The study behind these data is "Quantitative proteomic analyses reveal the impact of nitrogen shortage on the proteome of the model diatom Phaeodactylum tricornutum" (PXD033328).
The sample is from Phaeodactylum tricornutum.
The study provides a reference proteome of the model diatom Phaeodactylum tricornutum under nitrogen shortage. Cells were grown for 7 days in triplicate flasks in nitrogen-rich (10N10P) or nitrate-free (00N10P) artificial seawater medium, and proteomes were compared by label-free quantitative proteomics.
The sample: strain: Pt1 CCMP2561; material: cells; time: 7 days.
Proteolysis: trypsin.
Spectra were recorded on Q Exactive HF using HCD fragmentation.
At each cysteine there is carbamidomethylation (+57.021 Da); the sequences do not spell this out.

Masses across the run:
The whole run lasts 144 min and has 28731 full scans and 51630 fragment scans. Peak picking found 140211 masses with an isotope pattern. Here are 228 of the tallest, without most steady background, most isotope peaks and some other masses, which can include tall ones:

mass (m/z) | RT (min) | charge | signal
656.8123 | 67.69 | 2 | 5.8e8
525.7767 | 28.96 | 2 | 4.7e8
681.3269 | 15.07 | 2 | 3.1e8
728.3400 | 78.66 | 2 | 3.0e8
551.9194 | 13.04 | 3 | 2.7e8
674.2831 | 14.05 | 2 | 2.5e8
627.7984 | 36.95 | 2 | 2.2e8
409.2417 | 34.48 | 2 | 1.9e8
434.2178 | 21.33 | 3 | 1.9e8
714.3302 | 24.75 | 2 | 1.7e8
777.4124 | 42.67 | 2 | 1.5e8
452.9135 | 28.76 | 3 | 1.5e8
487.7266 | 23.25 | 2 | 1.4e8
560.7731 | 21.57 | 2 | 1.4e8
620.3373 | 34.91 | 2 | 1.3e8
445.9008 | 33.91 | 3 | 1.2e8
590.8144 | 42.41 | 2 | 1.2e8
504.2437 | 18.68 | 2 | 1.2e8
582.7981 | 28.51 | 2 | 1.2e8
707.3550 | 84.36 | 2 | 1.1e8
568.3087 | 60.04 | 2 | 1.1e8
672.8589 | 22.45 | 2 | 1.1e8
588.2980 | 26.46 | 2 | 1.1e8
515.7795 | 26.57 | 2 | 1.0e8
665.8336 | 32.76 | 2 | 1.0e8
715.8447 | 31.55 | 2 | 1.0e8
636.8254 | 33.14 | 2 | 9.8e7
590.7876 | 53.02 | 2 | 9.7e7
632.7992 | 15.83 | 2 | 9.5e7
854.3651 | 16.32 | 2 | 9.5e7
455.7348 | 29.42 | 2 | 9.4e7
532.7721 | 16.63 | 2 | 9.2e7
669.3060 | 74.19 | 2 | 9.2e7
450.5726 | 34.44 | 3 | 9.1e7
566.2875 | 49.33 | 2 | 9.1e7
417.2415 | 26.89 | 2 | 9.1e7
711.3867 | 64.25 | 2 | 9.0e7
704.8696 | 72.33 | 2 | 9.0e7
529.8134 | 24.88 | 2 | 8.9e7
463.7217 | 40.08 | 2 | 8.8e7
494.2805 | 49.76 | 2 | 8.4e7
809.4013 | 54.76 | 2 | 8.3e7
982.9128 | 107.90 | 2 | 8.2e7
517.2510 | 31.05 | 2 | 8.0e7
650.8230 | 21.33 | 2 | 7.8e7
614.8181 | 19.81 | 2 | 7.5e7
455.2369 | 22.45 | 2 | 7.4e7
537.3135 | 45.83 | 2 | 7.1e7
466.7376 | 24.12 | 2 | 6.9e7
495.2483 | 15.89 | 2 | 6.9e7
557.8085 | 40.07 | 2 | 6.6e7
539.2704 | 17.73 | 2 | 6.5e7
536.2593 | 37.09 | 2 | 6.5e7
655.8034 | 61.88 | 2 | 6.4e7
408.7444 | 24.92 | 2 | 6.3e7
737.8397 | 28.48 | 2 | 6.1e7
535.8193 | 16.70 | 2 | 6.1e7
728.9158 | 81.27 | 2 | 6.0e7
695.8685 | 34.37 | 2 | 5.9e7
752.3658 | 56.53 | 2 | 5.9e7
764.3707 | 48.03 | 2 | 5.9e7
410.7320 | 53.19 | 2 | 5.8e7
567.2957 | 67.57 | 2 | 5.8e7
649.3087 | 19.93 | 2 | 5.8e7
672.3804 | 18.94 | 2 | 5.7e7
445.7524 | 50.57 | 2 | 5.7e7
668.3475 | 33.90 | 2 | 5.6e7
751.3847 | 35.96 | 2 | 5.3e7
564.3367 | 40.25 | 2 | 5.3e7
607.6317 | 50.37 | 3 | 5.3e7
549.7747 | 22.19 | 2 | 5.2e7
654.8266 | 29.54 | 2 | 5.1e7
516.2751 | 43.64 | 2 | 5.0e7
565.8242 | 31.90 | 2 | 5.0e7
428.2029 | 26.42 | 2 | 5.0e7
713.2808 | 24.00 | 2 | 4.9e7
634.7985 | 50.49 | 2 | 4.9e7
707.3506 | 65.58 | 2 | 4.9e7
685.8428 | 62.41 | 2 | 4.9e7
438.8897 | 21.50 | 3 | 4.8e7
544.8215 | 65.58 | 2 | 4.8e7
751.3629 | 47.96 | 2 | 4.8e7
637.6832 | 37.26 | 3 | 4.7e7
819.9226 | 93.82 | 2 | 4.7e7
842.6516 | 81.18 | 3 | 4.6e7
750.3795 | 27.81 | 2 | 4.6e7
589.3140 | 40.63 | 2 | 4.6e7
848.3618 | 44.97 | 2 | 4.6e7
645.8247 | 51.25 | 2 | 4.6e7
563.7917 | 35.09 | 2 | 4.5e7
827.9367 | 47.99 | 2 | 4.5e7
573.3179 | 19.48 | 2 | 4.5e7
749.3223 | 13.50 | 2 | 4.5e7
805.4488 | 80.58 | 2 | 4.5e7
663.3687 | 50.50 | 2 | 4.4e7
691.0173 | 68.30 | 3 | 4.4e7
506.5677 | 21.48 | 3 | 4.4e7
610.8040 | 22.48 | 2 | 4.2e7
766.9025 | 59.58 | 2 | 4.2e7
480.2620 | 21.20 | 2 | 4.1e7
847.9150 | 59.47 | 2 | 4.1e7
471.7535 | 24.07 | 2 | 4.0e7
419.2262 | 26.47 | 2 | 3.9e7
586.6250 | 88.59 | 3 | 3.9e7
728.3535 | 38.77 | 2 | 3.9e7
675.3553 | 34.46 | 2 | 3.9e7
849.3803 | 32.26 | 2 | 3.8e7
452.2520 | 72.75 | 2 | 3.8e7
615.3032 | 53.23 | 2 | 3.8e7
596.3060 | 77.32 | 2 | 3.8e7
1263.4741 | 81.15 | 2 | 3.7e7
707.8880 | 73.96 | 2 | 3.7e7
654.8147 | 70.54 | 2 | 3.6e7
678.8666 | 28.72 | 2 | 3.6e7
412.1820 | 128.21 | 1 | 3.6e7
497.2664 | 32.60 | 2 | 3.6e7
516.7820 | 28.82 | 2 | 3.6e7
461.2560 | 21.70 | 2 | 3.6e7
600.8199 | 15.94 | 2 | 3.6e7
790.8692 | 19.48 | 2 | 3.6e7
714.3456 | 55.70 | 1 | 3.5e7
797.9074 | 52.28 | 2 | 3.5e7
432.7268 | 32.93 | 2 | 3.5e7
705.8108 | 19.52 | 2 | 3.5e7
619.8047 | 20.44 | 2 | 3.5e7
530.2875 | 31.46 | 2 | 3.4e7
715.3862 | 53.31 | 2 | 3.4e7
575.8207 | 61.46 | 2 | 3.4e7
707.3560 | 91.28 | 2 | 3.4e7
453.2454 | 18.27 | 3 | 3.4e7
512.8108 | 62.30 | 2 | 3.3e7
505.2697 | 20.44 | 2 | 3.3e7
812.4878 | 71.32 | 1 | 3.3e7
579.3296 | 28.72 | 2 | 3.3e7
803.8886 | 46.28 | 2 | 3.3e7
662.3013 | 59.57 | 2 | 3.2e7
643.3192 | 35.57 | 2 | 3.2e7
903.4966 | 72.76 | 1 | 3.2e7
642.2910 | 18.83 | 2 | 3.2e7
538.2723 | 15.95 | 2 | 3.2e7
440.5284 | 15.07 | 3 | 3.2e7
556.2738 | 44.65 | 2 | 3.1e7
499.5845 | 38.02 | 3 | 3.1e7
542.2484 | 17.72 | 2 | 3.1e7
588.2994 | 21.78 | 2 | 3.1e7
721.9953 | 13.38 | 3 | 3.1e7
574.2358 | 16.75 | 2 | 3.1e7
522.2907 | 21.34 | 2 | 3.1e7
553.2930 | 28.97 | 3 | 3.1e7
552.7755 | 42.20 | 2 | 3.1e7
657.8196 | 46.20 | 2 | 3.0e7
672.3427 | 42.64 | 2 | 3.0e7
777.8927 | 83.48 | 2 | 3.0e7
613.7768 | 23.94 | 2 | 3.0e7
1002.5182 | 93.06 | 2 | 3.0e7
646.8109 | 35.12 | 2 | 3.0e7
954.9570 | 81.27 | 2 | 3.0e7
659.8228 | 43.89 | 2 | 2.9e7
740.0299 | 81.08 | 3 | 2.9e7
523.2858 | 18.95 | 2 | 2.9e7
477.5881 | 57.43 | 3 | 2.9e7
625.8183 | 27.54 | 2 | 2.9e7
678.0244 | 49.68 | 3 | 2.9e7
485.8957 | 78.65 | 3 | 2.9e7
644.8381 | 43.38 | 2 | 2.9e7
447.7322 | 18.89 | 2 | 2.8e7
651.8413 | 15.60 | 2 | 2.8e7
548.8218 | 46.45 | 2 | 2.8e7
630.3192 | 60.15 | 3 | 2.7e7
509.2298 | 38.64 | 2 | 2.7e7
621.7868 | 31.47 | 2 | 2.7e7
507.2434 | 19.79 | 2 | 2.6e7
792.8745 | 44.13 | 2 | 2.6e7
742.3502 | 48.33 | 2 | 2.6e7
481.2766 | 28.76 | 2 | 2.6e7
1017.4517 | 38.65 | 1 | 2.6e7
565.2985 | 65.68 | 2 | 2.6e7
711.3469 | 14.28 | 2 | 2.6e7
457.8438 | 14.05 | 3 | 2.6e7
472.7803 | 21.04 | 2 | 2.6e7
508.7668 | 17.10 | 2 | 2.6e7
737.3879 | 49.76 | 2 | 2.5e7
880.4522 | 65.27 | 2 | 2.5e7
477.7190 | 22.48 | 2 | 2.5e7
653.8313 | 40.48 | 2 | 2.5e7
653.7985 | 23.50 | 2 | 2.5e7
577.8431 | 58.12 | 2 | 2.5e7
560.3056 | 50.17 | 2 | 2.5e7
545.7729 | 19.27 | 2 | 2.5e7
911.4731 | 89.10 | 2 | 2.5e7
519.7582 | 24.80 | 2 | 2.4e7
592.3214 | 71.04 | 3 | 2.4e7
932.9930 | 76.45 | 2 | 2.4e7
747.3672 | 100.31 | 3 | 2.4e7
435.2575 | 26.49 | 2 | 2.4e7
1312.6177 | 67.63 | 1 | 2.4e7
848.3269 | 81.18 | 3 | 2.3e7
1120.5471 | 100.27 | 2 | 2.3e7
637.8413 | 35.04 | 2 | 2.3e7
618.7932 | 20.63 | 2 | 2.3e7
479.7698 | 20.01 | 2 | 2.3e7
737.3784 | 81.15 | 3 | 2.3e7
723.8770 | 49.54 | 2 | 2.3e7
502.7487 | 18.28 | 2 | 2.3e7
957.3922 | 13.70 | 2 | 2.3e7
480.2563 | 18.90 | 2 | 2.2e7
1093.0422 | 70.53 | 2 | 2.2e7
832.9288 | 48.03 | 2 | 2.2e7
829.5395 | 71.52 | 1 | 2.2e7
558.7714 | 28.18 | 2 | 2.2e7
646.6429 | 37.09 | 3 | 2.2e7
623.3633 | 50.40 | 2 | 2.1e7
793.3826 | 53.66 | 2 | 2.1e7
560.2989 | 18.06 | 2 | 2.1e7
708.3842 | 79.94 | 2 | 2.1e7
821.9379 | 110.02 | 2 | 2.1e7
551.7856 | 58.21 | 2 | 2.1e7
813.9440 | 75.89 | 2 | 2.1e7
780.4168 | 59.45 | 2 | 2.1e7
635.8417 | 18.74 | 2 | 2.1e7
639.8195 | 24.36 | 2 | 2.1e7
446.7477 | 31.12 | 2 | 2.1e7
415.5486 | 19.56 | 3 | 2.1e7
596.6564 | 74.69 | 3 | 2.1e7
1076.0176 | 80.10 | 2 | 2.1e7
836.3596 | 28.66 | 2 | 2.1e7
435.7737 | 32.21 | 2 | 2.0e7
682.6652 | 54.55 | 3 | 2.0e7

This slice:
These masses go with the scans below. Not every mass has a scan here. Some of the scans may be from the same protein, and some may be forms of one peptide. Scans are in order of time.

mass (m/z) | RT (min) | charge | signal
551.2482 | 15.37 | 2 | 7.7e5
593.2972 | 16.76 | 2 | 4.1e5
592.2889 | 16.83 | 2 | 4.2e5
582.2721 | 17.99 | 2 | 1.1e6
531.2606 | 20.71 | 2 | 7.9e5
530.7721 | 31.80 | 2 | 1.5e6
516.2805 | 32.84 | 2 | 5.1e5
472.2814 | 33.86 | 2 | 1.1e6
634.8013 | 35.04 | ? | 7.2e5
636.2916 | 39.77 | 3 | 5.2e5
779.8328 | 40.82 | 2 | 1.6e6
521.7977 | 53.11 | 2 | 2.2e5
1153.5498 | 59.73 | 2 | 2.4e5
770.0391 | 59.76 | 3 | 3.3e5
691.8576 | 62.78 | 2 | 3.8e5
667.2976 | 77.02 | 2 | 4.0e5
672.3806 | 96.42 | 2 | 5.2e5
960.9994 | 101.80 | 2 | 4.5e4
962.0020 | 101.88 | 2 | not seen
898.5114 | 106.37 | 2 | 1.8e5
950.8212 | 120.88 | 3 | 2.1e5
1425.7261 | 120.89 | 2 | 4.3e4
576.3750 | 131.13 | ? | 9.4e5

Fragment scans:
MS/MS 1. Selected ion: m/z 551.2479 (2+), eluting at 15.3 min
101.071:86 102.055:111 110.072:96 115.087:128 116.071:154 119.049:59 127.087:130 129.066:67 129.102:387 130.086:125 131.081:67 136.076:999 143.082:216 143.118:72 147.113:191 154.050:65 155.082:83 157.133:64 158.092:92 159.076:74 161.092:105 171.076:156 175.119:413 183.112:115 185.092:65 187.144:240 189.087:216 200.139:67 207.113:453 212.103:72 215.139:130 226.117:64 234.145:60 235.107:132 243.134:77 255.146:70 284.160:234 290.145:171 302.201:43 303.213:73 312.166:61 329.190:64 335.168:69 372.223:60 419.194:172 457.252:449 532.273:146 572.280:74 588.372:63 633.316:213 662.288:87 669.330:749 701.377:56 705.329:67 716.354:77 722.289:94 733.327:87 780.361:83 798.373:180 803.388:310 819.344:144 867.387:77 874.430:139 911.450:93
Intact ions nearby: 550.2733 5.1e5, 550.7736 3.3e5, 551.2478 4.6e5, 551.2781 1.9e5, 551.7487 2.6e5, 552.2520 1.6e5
Ion assignments:
ion	m/z
y_1+ +R	175.119
y_2+ +D	290.145
y_4+ +LE	532.273
y_5+ +T	633.316
y_6+ +M[Oxidation]	780.361
y_7+ +S	867.387
b_2+ +YA	235.107
y_1-NH3+	158.092
y_6-CH4SO+	716.354
y_7-CH4SO+	803.388
y_8-CH4SO+	874.430
a_2+	207.113
imm. E	102.055
imm. Y	136.076
Candidate sequences:
#1 YASM[Oxidation]TLEDR (prob. 0.99)
Source protein: peptidylprolyl isomerase (PHATRDRAFT_bd1648, B7S404)
Probably mixed in: STIEPDGAGPR, 2+, precursor 550.27. Ions: b_2+ 189.087, y_3+ 329.190, y_5+ 457.252, y_6+ 572.280, y_7+ 669.330, y_8+ 798.373

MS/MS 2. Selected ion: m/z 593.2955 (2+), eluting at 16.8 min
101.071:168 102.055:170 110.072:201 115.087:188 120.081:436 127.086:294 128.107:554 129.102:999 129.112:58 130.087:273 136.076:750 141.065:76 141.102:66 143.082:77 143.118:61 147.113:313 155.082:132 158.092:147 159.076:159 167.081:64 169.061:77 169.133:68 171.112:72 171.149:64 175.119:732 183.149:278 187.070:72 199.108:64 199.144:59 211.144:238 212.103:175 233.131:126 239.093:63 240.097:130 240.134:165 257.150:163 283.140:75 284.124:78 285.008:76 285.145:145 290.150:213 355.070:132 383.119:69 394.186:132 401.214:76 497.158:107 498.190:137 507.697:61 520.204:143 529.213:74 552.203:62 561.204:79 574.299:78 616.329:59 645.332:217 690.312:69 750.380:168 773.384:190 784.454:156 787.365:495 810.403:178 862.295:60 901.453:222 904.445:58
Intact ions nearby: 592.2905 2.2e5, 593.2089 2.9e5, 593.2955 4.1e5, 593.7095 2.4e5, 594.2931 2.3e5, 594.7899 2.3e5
Ion assignments:
ion	m/z
y_1+ +R	175.119
y_2+ +D	290.150
y_7+	690.312
y_8+ +P	787.365
y_8++	394.186
b_2+ +GE	187.070
b_3+ +P	284.124
b_8+	750.380
y_1-NH3+	158.092
b_2-H2O+	169.061
a_2+	159.076
internal-PNA	283.140
imm. E	102.055
imm. R	129.112
Candidate sequences:
#1 GEPLPNAASGDR isolated at M+2 (prob. 0.99)
Source protein: peptidylprolyl isomerase (PHATRDRAFT_bd1648, B7S404)

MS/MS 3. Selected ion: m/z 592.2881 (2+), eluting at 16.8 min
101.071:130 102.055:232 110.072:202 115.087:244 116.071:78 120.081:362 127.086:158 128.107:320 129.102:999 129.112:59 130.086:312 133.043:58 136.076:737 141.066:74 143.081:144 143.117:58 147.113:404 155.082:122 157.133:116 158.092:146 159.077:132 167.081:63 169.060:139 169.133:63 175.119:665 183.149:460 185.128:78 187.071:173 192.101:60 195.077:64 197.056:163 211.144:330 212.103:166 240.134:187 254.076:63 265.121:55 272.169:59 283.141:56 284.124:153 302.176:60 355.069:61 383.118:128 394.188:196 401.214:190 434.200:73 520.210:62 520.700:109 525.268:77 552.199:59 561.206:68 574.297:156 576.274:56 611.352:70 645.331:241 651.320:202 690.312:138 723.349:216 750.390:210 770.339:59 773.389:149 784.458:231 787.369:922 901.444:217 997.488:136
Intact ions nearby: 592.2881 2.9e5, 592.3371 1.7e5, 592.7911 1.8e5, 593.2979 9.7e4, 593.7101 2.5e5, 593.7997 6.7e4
Ion assignments:
ion	m/z
y_1+ +R	175.119
y_4+ +SGD	434.200
y_6+ +AA	576.274
y_7+ +N	690.312
y_8+ +P	787.369
y_8++	394.188
b_2+ +GE	187.071
b_3+ +P	284.124
y_1-NH3+	158.092
y_8-NH3+	770.339
b_2-H2O+	169.060
a_2+	159.077
internal-PNA	283.141
imm. E	102.055
imm. R	129.112
Candidate sequences:
#1 GEPLPNAASGDR (prob. 0.99)
Source protein: peptidylprolyl isomerase (PHATRDRAFT_bd1648, B7S404)

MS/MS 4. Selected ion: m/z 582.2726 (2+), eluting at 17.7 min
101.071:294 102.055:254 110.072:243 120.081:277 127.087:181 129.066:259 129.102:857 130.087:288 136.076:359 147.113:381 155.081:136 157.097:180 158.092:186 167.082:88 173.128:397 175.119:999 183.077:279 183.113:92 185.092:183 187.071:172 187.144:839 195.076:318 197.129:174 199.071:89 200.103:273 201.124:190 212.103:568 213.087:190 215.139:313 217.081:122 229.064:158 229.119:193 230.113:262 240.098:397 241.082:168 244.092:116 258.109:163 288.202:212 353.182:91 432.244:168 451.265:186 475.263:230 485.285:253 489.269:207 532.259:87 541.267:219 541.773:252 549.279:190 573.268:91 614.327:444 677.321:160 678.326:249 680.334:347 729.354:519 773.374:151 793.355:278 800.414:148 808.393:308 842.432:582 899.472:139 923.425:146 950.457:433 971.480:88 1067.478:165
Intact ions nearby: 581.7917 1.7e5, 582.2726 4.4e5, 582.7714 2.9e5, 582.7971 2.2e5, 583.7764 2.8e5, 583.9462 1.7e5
Ion assignments:
ion	m/z
y_1+ +R	175.119
y_2+ +I	288.202
y_4+ +NM[Oxidation]	549.279
y_5+ +E	678.326
y_6+ +D	793.355
b_2+ +QE	258.109
y_1-NH3+	158.092
y_4-CH4SO+	485.285
y_4-NH3+	532.259
y_5-CH4SO+	614.327
y_6-CH4SO+	729.354
y_8-CH4SO+	971.480
b_2-H2O+	240.098
b_2-NH3+	241.082
b_3-H2O+	353.182
a_1+	101.071
a_2+	230.113
prec-H2O++	573.268
imm. E	102.055
Candidate sequences:
#1 QELDENM[Oxidation]IR (prob. 0.99)
Source protein: peptidylprolyl isomerase (PHATRDRAFT_bd1648, B7S404)

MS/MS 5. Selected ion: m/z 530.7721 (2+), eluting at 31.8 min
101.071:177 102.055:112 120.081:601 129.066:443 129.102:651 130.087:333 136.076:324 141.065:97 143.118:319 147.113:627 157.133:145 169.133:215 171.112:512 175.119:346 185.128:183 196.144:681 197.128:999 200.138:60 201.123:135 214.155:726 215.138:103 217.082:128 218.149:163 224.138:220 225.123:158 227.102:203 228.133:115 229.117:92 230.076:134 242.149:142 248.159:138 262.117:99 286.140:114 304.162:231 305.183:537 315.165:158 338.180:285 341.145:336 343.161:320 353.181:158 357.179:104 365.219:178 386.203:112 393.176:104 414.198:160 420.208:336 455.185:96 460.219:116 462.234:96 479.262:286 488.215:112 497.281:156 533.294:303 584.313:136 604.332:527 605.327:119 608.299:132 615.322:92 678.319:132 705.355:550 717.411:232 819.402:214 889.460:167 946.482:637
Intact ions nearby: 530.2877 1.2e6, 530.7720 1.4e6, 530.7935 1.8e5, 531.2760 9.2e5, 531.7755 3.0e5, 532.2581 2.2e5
Ion assignments:
ion	m/z
y_1+ +K	147.113
y_2+ +A	218.149
y_3+ +F	365.219
y_4+ +N	479.262
y_5+ +E	608.299
y_6+ +P	705.355
y_6++	353.181
y_7+ +N	819.402
b_2+ +QI	242.149
y_1-H2O+	129.102
y_1-NH3+	130.087
y_2-H2O+	200.138
y_2-NH3+	201.123
y_4-NH3+	462.234
b_2-H2O+	224.138
b_2-NH3+	225.123
b_3-H2O+	338.180
b_6-H2O+	678.319
a_1+	101.071
a_2+	214.155
internal-NPE	341.145
internal-NPEN	455.185
internal-PENF	488.215
imm. E	102.055
imm. F	120.081
Candidate sequences:
#1 QINPENFAK (prob. 0.99)
Source protein: peptidylprolyl isomerase (PHATRDRAFT_bd1648, B7S404)
Probably mixed in: LGGDIALDGTK, 2+, precursor 530.29. Ions: b_2+ 171.112, b_3+ 228.133, y_2+ 248.159, y_3+ 305.183, b_4+ 343.161, y_4+ 420.208, y_5+ 533.294, y_6+ 604.332, y_7+ 717.411, y_9+ 889.460, y_10+ 946.482

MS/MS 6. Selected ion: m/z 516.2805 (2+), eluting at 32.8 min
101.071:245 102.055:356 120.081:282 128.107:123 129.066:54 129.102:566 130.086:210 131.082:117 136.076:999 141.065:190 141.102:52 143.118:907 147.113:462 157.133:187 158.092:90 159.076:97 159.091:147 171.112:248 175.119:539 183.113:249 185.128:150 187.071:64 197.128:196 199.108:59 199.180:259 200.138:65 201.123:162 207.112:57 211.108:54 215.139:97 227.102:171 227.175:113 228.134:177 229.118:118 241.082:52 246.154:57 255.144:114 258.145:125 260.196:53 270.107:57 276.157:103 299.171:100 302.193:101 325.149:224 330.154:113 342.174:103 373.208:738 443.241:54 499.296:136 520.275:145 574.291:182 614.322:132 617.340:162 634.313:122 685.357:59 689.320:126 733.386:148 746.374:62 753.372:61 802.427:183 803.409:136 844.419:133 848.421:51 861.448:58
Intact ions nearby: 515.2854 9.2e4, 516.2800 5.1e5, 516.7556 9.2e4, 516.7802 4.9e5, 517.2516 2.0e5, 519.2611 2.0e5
Ion assignments:
ion	m/z
y_1+ +K	147.113
y_2+ +E	276.157
y_3+ +P	373.208
y_4+ +F	520.275
y_5+ +N	634.313
y_6+ +V	733.386
y_7+ +Q	861.448
b_2+ +AV	171.112
b_3+ +Q	299.171
y_1-H2O+	129.102
y_1-NH3+	130.086
y_2-H2O+	258.145
y_7-NH3+	844.419
a_2+	143.118
internal-QVN	342.174
imm. Q	101.071
imm. E	102.055
imm. F	120.081
Candidate sequences:
#1 AVQVNFPEK (prob. 0.99)
Source protein: peptidylprolyl isomerase (PHATRDRAFT_bd1648, B7S404)

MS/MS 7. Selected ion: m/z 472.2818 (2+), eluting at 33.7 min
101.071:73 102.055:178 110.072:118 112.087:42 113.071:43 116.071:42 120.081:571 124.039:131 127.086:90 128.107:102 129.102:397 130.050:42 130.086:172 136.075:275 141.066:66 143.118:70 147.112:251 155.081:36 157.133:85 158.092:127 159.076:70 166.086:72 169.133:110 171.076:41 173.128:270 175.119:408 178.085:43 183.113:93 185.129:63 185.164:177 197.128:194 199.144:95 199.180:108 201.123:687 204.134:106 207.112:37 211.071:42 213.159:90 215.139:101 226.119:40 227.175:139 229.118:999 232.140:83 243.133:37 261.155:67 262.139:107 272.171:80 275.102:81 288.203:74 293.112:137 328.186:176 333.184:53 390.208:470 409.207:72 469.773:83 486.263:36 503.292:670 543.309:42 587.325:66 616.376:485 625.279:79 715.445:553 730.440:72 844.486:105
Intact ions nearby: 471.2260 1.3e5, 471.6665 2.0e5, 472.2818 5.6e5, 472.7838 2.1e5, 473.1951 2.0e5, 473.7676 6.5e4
Ion assignments:
ion	m/z
y_1+ +R	175.119
y_2+ +G	232.140
y_3+ +T	333.184
y_4+ +G	390.208
y_5+ +L	503.292
y_6+ +I	616.376
y_7+ +V	715.445
y_8+ +E	844.486
b_2+ +VE	229.118
b_3+ +V	328.186
y_1-NH3+	158.092
y_5-NH3+	486.263
a_2+	201.123
internal-GT-H2O	141.066
internal-GT	159.076
internal-VI-CO	185.164
internal-IL-CO	199.180
internal-VI	213.159
internal-IL	227.175
imm. E	102.055
imm. R-NH3	112.087
Candidate sequences:
#1 VEVILGTGR (prob. 0.99)
Source protein: peptidylprolyl isomerase (PHATRDRAFT_bd1648, B7S404)

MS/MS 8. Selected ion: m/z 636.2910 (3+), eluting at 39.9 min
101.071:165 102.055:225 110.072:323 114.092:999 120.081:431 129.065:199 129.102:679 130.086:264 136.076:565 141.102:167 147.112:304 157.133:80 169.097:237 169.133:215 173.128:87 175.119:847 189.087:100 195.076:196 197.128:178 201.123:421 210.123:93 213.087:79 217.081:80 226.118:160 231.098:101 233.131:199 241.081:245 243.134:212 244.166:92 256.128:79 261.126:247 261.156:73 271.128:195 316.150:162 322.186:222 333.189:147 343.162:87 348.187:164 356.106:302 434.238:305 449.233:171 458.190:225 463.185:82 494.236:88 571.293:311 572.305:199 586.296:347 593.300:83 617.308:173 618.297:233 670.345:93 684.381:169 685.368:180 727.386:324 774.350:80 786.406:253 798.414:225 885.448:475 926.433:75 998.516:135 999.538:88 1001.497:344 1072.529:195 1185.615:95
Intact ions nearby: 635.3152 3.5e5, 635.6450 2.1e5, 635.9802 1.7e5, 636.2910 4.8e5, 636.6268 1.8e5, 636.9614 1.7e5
Ion assignments:
ion	m/z
y_1+ +R	175.119
y_3+ +GT	333.189
y_4+ +T	434.238
y_5+ +H	571.293
y_7+ +GV	727.386
y_8+ +A	798.414
y_9+ +S	885.448
b_2-H2O+	241.081
b_3-H2O+	356.106
a_1+	102.055
a_2+	231.098
imm. Q	101.071
imm. H	110.072
Candidate sequences:
#1 EEDIQM[Oxidation]M[Oxidation]LSAGVHTGTR (prob. 0.90)
Source protein: 40S ribosomal protein SA (PTTT1_LOCUS25062, A0A8J9T479)

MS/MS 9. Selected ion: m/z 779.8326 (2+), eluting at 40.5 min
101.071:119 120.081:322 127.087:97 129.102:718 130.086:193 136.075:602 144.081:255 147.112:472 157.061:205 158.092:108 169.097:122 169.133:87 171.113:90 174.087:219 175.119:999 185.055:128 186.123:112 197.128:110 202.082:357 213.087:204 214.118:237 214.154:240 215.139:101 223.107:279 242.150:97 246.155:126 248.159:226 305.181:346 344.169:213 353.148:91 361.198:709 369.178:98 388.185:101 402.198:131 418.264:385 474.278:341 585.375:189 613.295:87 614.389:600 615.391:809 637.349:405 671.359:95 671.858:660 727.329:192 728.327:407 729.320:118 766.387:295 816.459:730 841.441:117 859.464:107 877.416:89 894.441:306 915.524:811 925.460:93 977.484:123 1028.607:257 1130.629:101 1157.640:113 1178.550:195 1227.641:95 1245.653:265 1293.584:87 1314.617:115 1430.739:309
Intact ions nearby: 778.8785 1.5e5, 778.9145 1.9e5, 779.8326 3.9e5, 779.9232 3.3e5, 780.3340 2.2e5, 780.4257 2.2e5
Ion assignments:
ion	m/z
y_1+ +R	175.119
y_2+ +W	361.198
y_3+ +I	474.278
y_4+ +Y	637.349
y_5+ +E	766.387
y_6+ +Q	894.441
b_2+ +NS	202.082
y_1-NH3+	158.092
y_2-NH3+	344.169
y_6-NH3+	877.416
y_7-CH4SO+	977.484
y_10-CH4SO+	1293.584
b_2-NH3+	185.055
a_2+	174.087
imm. Q	101.071
imm. Y	136.075
Candidate sequences:
#1 NSDSNM[Oxidation]QEYIWR (prob. 0.99)
Source protein: 40S ribosomal protein SA (PTTT1_LOCUS25062, A0A8J9T479)

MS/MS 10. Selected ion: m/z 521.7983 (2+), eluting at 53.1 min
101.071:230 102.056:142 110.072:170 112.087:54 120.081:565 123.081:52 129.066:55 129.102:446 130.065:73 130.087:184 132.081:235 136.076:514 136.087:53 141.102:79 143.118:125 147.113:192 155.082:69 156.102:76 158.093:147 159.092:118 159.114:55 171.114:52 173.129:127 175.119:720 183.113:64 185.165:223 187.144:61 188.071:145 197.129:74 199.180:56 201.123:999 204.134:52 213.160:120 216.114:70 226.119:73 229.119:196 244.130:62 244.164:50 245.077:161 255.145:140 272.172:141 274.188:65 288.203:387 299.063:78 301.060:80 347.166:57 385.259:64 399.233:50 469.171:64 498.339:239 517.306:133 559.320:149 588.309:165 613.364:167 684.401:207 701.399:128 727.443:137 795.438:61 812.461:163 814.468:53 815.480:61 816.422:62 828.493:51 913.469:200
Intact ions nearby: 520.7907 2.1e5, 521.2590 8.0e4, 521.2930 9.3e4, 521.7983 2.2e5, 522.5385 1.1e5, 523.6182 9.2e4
Ion assignments:
ion	m/z
y_1+ +R	175.119
y_2+ +L	288.203
y_6+	701.399
y_7+ +L	814.468
b_2+ +LD	229.119
y_1-NH3+	158.093
y_7-NH3++	399.233
a_2+	201.123
imm. R-NH3	112.087
Candidate sequences:
#1 LDLALNDLR (prob. 0.90)
Source protein: peptidylprolyl isomerase (PHATRDRAFT_bd1648, B7S404)
Probably mixed in: DIQADILPR, 2+, precursor 520.79. Ions: y_2+ 272.172, y_3+ 385.259, y_4+ 498.339, y_5+ 613.364, y_6+ 684.401, y_7+ 812.461

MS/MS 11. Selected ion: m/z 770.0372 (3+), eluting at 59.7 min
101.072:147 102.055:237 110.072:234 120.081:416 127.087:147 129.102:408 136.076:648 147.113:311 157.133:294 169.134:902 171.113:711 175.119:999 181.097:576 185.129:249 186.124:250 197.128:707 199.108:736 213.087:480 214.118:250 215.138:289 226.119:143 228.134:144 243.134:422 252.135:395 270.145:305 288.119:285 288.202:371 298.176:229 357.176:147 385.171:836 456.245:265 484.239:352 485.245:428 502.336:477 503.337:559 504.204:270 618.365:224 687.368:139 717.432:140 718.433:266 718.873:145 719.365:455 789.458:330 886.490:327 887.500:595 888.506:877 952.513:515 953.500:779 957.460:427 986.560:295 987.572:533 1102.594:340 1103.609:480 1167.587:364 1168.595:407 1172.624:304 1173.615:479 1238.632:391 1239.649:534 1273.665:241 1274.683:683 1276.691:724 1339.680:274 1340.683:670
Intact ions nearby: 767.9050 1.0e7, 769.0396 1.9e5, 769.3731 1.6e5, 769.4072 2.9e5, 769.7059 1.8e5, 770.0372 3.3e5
Ion assignments:
ion	m/z
y_1+ +R	175.119
y_2+ +I	288.202
b_2+ +LE	243.134
b_3+ +N	357.176
b_4+ +V	456.245
y_8-CH4SO+	957.460
a_2+	215.138
imm. Q	101.072
imm. E	102.055
imm. Y	136.076
Candidate sequences:
#1 LENVQVPDYQVEEQM[Oxidation]EAIR isolated at M+2 (prob. 0.30)
Source protein: peptidylprolyl isomerase (PHATRDRAFT_bd1648, B7S404), if the peptide is right

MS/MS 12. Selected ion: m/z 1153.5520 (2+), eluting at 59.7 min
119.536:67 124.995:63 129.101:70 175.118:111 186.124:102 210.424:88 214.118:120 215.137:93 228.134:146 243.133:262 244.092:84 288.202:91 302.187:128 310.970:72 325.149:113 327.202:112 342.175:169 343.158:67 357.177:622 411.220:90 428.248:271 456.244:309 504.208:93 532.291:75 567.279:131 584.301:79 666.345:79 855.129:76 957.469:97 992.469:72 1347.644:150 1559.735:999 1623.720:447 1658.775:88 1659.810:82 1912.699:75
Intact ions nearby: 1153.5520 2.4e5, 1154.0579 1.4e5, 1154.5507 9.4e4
Ion assignments:
ion	m/z
y_1+ +R	175.118
y_2+ +I	288.202
y_13+	1623.720
b_2+ +LE	243.133
b_3+ +N	357.177
b_4+ +V	456.244
b_5+ +Q	584.301
y_11-CH4SO+	1347.644
y_13-CH4SO+	1559.735
b_5-NH3+	567.279
b_6-NH3+	666.345
a_2+	215.137
a_4+	428.248
internal-ENV-H2O	325.149
internal-VQV	327.202
internal-NVQ	342.175
internal-ENV	343.158
internal-PDYQ	504.208
Candidate sequences:
#1 LENVQVPDYQVEEQM[Oxidation]EAIR (prob. 0.90)
Source protein: peptidylprolyl isomerase (PHATRDRAFT_bd1648, B7S404)

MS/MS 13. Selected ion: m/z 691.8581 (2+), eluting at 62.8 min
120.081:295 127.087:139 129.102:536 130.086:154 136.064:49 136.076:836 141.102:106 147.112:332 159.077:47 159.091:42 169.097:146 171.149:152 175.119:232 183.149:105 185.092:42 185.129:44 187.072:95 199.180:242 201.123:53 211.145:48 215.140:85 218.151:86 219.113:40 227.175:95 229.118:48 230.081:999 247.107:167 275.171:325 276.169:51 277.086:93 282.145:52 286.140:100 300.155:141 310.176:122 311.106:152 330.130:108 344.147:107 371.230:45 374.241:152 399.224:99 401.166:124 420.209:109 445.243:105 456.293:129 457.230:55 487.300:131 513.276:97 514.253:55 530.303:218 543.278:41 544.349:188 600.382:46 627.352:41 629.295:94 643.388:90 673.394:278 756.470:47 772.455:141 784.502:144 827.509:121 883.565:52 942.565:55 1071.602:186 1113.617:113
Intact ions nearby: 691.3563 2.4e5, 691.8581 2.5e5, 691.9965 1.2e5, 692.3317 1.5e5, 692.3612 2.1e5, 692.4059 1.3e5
Ion assignments:
ion	m/z
y_1+ +K	147.112
y_2+ +A	218.151
y_3+ +G	275.171
y_4+ +V	374.241
y_6+ +GL	544.349
y_7+ +E	673.394
y_8+ +V	772.455
y_10+ +GL	942.565
y_11+ +E	1071.602
b_2+ +YM[Oxidation]	311.106
y_1-H2O+	129.102
y_1-NH3+	130.086
y_2-NH3+	201.123
b_2-CH4SO+	247.107
internal-EGL-H2O	282.145
internal-VEG	286.140
internal-EGL	300.155
internal-EGLV	399.224
imm. Y	136.076
Candidate sequences:
#1 YM[Oxidation]EGLVEGLVGAK isolated at M+1 (prob. 0.99)
Source protein: peptidylprolyl isomerase (PHATRDRAFT_bd1648, B7S404)

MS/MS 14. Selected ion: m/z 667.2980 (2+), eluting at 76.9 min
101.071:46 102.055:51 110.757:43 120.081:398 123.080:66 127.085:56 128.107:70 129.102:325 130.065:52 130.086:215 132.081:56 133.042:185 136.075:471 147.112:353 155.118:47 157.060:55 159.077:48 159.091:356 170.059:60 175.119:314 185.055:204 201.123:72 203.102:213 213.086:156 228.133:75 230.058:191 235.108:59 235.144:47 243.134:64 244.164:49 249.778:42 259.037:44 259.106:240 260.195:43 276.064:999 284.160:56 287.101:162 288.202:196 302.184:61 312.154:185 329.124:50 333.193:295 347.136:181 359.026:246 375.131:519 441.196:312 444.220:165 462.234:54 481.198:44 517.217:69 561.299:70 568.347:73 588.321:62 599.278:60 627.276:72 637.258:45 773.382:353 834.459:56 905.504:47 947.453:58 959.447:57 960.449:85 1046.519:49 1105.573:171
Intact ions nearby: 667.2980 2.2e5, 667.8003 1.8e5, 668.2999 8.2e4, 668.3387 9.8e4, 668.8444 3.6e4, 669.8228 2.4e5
Ion assignments:
ion	m/z
y_1+ +K	147.112
y_2+ +W	333.193
y_3+ +E	462.234
y_4+ +V	561.299
y_6+ +PD	773.382
y_7+ +W	959.447
b_2+ +CD	276.064
b_3+ +V	375.131
y_1-H2O+	129.102
y_1-NH3+	130.086
y_3-H2O+	444.220
a_1+	133.042
a_3+	347.136
internal-PDV	312.154
internal-PDVE	441.196
internal-PDVEW	627.276
imm. E	102.055
imm. W	159.091
Candidate sequences:
#1 CDVWPDVEWK (prob. 0.99)
Source protein: peptidylprolyl isomerase (PHATRDRAFT_bd1648, B7S404)

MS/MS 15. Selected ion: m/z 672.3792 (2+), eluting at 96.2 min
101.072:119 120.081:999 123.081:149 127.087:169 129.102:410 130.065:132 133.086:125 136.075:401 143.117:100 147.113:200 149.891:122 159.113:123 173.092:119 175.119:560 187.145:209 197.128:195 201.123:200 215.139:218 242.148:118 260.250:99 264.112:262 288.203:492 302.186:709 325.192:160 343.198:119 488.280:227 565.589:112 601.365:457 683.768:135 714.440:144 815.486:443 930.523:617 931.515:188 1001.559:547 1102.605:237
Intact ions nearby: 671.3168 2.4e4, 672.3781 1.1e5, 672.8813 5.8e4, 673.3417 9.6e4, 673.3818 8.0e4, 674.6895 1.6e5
Ion assignments:
ion	m/z
y_1+ +R	175.119
y_2+ +L	288.203
y_4+ +AE	488.280
y_5+ +L	601.365
y_6+ +L	714.440
y_7+ +T	815.486
y_8+ +D	930.523
y_9+ +A	1001.559
y_10+ +T	1102.605
b_3+ +AGL	242.148
b_4+ +T	343.198
a_2+	101.072
internal-TA	173.092
internal-LT-CO	187.145
internal-LT-H2O	197.128
internal-LT	215.139
Candidate sequences:
#1 AGLTADTLLAELR (prob. 0.99)
Source protein: peptidylprolyl isomerase (PHATRDRAFT_bd1648, B7S404)

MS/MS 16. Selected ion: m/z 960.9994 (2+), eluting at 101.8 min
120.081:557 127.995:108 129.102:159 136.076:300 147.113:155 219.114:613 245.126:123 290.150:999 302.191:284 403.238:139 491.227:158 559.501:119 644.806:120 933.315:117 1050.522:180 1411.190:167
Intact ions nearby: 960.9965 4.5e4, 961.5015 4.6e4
Ion assignments:
ion	m/z
y_1+ +K	147.113
b_2+ +AF	219.114
b_3+ +A	290.150
b_4+ +I	403.238
y_1-H2O+	129.102
imm. F	120.081
Candidate sequences:
#1 AFAILQDIGLAGGDETTTK (prob. 0.60)
Source protein: peptidylprolyl isomerase (PHATRDRAFT_bd1648, B7S404), if the peptide is right

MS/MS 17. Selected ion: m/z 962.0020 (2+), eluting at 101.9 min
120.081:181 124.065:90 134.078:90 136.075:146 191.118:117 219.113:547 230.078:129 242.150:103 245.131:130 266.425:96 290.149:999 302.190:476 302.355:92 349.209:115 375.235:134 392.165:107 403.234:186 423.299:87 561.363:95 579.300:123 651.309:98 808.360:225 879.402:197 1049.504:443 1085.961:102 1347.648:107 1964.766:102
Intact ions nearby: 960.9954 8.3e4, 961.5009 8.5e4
Ion assignments:
ion	m/z
y_3+ +TTK	349.209
y_5+ +ET	579.300
y_8+ +GGD	808.360
y_9+ +A	879.402
y_11+ +GL	1049.504
b_2+ +AF	219.113
b_3+ +A	290.149
b_4+ +I	403.234
a_2+	191.118
a_4+	375.235
internal-GGD	230.078
internal-LQ	242.150
imm. F	120.081
Candidate sequences:
#1 AFAILQDIGLAGGDETTTK isolated at M+2 (prob. 0.90)
Source protein: peptidylprolyl isomerase (PHATRDRAFT_bd1648, B7S404)

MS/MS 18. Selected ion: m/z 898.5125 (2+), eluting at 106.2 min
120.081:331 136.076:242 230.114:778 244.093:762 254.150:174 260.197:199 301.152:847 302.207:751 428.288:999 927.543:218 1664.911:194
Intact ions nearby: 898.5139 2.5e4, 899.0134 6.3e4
Ion assignments:
ion	m/z
y_2+ +LK	260.197
y_4+ +PA	428.288
b_2+ +TQ	230.114
b_3+ +A	301.152
internal-NE	244.093
Candidate sequences:
#1 TQAINELVGTLVEPALK (prob. 0.90)
Source protein: peptidylprolyl isomerase (PHATRDRAFT_bd1648, B7S404)

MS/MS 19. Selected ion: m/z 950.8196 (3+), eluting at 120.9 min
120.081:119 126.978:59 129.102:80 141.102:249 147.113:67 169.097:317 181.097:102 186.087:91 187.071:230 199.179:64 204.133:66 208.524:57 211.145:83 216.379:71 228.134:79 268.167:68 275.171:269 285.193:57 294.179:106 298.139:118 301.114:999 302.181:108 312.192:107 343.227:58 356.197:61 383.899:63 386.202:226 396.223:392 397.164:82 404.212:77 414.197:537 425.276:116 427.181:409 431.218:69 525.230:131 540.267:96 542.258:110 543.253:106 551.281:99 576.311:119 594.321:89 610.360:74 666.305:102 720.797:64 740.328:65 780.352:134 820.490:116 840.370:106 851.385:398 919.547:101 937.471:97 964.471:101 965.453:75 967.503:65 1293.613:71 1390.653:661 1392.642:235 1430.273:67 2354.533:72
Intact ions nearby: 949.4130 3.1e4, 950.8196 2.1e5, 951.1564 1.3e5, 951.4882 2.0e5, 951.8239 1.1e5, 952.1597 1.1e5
Ion assignments:
ion	m/z
y_1+ +K	147.113
y_2+ +G	204.133
y_3+ +A	275.171
y_4+ +E	404.212
y_5+ +F	551.281
y_6+ +D	666.305
y_7+ +N	780.352
y_8+ +A	851.385
y_9+ +L	964.471
y_13+	1390.653
b_2+ +DA	187.071
b_3+ +N	301.114
b_4+ +L	414.197
b_5+ +Q	542.258
b_9+	937.471
y_1-H2O+	129.102
y_4-H2O+	386.202
b_5-NH3+	525.230
internal-PA-CO	141.102
internal-PA	169.097
internal-AN	186.087
internal-PI	211.145
internal-NL	228.134
internal-PIG	268.167
internal-PTL-H2O	294.179
internal-PAE	298.139
internal-PTL	312.192
internal-QPIG	396.223
internal-PTLL	425.276
internal-PAEE	427.181
internal-PAEEL	540.267
internal-PIGQPT	594.321
imm. F	120.081
Candidate sequences:
#1 DANLQPIGQPTLLVPAEELANDFEAGK (prob. 0.99)
Source protein: peptidylprolyl isomerase (PHATRDRAFT_bd1648, B7S404)

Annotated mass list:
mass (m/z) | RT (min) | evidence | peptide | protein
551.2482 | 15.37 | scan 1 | YASM[Oxidation]TLEDR | peptidylprolyl isomerase (B7S404)
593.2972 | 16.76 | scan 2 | GEPLPNAASGDR isolated at M+2 | peptidylprolyl isomerase (B7S404)
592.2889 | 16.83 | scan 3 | GEPLPNAASGDR | peptidylprolyl isomerase (B7S404)
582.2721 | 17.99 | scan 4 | QELDENM[Oxidation]IR | peptidylprolyl isomerase (B7S404)
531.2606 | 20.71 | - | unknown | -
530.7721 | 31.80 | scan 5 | QINPENFAK | peptidylprolyl isomerase (B7S404)
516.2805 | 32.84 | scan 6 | AVQVNFPEK | peptidylprolyl isomerase (B7S404)
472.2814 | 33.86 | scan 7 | VEVILGTGR | peptidylprolyl isomerase (B7S404)
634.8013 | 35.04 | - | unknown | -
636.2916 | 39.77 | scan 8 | EEDIQM[Oxidation]M[Oxidation]LSAGVHTGTR | 40S ribosomal protein SA (A0A8J9T479)
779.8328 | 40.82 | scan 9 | NSDSNM[Oxidation]QEYIWR | 40S ribosomal protein SA (A0A8J9T479)
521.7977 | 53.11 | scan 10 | LDLALNDLR | peptidylprolyl isomerase (B7S404)
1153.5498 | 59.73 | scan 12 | LENVQVPDYQVEEQM[Oxidation]EAIR | peptidylprolyl isomerase (B7S404)
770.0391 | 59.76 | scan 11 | LENVQVPDYQVEEQM[Oxidation]EAIR isolated at M+2 (only a guess) | peptidylprolyl isomerase (B7S404), if the peptide is right
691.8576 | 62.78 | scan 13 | YM[Oxidation]EGLVEGLVGAK isolated at M+1 | peptidylprolyl isomerase (B7S404)
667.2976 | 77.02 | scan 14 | CDVWPDVEWK | peptidylprolyl isomerase (B7S404)
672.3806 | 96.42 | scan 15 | AGLTADTLLAELR | peptidylprolyl isomerase (B7S404)
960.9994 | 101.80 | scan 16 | AFAILQDIGLAGGDETTTK (uncertain) | peptidylprolyl isomerase (B7S404), if the peptide is right
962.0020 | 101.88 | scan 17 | AFAILQDIGLAGGDETTTK isolated at M+2 | peptidylprolyl isomerase (B7S404)
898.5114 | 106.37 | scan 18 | TQAINELVGTLVEPALK | peptidylprolyl isomerase (B7S404)
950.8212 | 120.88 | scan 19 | DANLQPIGQPTLLVPAEELANDFEAGK | peptidylprolyl isomerase (B7S404)
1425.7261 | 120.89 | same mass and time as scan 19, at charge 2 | DANLQPIGQPTLLVPAEELANDFEAGK | peptidylprolyl isomerase (B7S404)
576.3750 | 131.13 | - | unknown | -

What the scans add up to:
- Scans 1, 2, 3, 4, 5, 6, 7, 10, 12, 13, 14, 15, 17, 18 and 19: 14 peptides of peptidylprolyl isomerase (PHATRDRAFT_bd1648, B7S404). These scans cover residues 117-160, 168-177, 208-216, 254-287, 293-301, 339-351, 415-423, 448-466, 474-482 and 618-645 of its 646 residues. Scans 11 and 16 may belong here too.
- Scans 8 and 9: 2 peptides of 40S ribosomal protein SA (PTTT1_LOCUS25062, A0A8J9T479). These scans cover residues 15-43 of its 220 residues.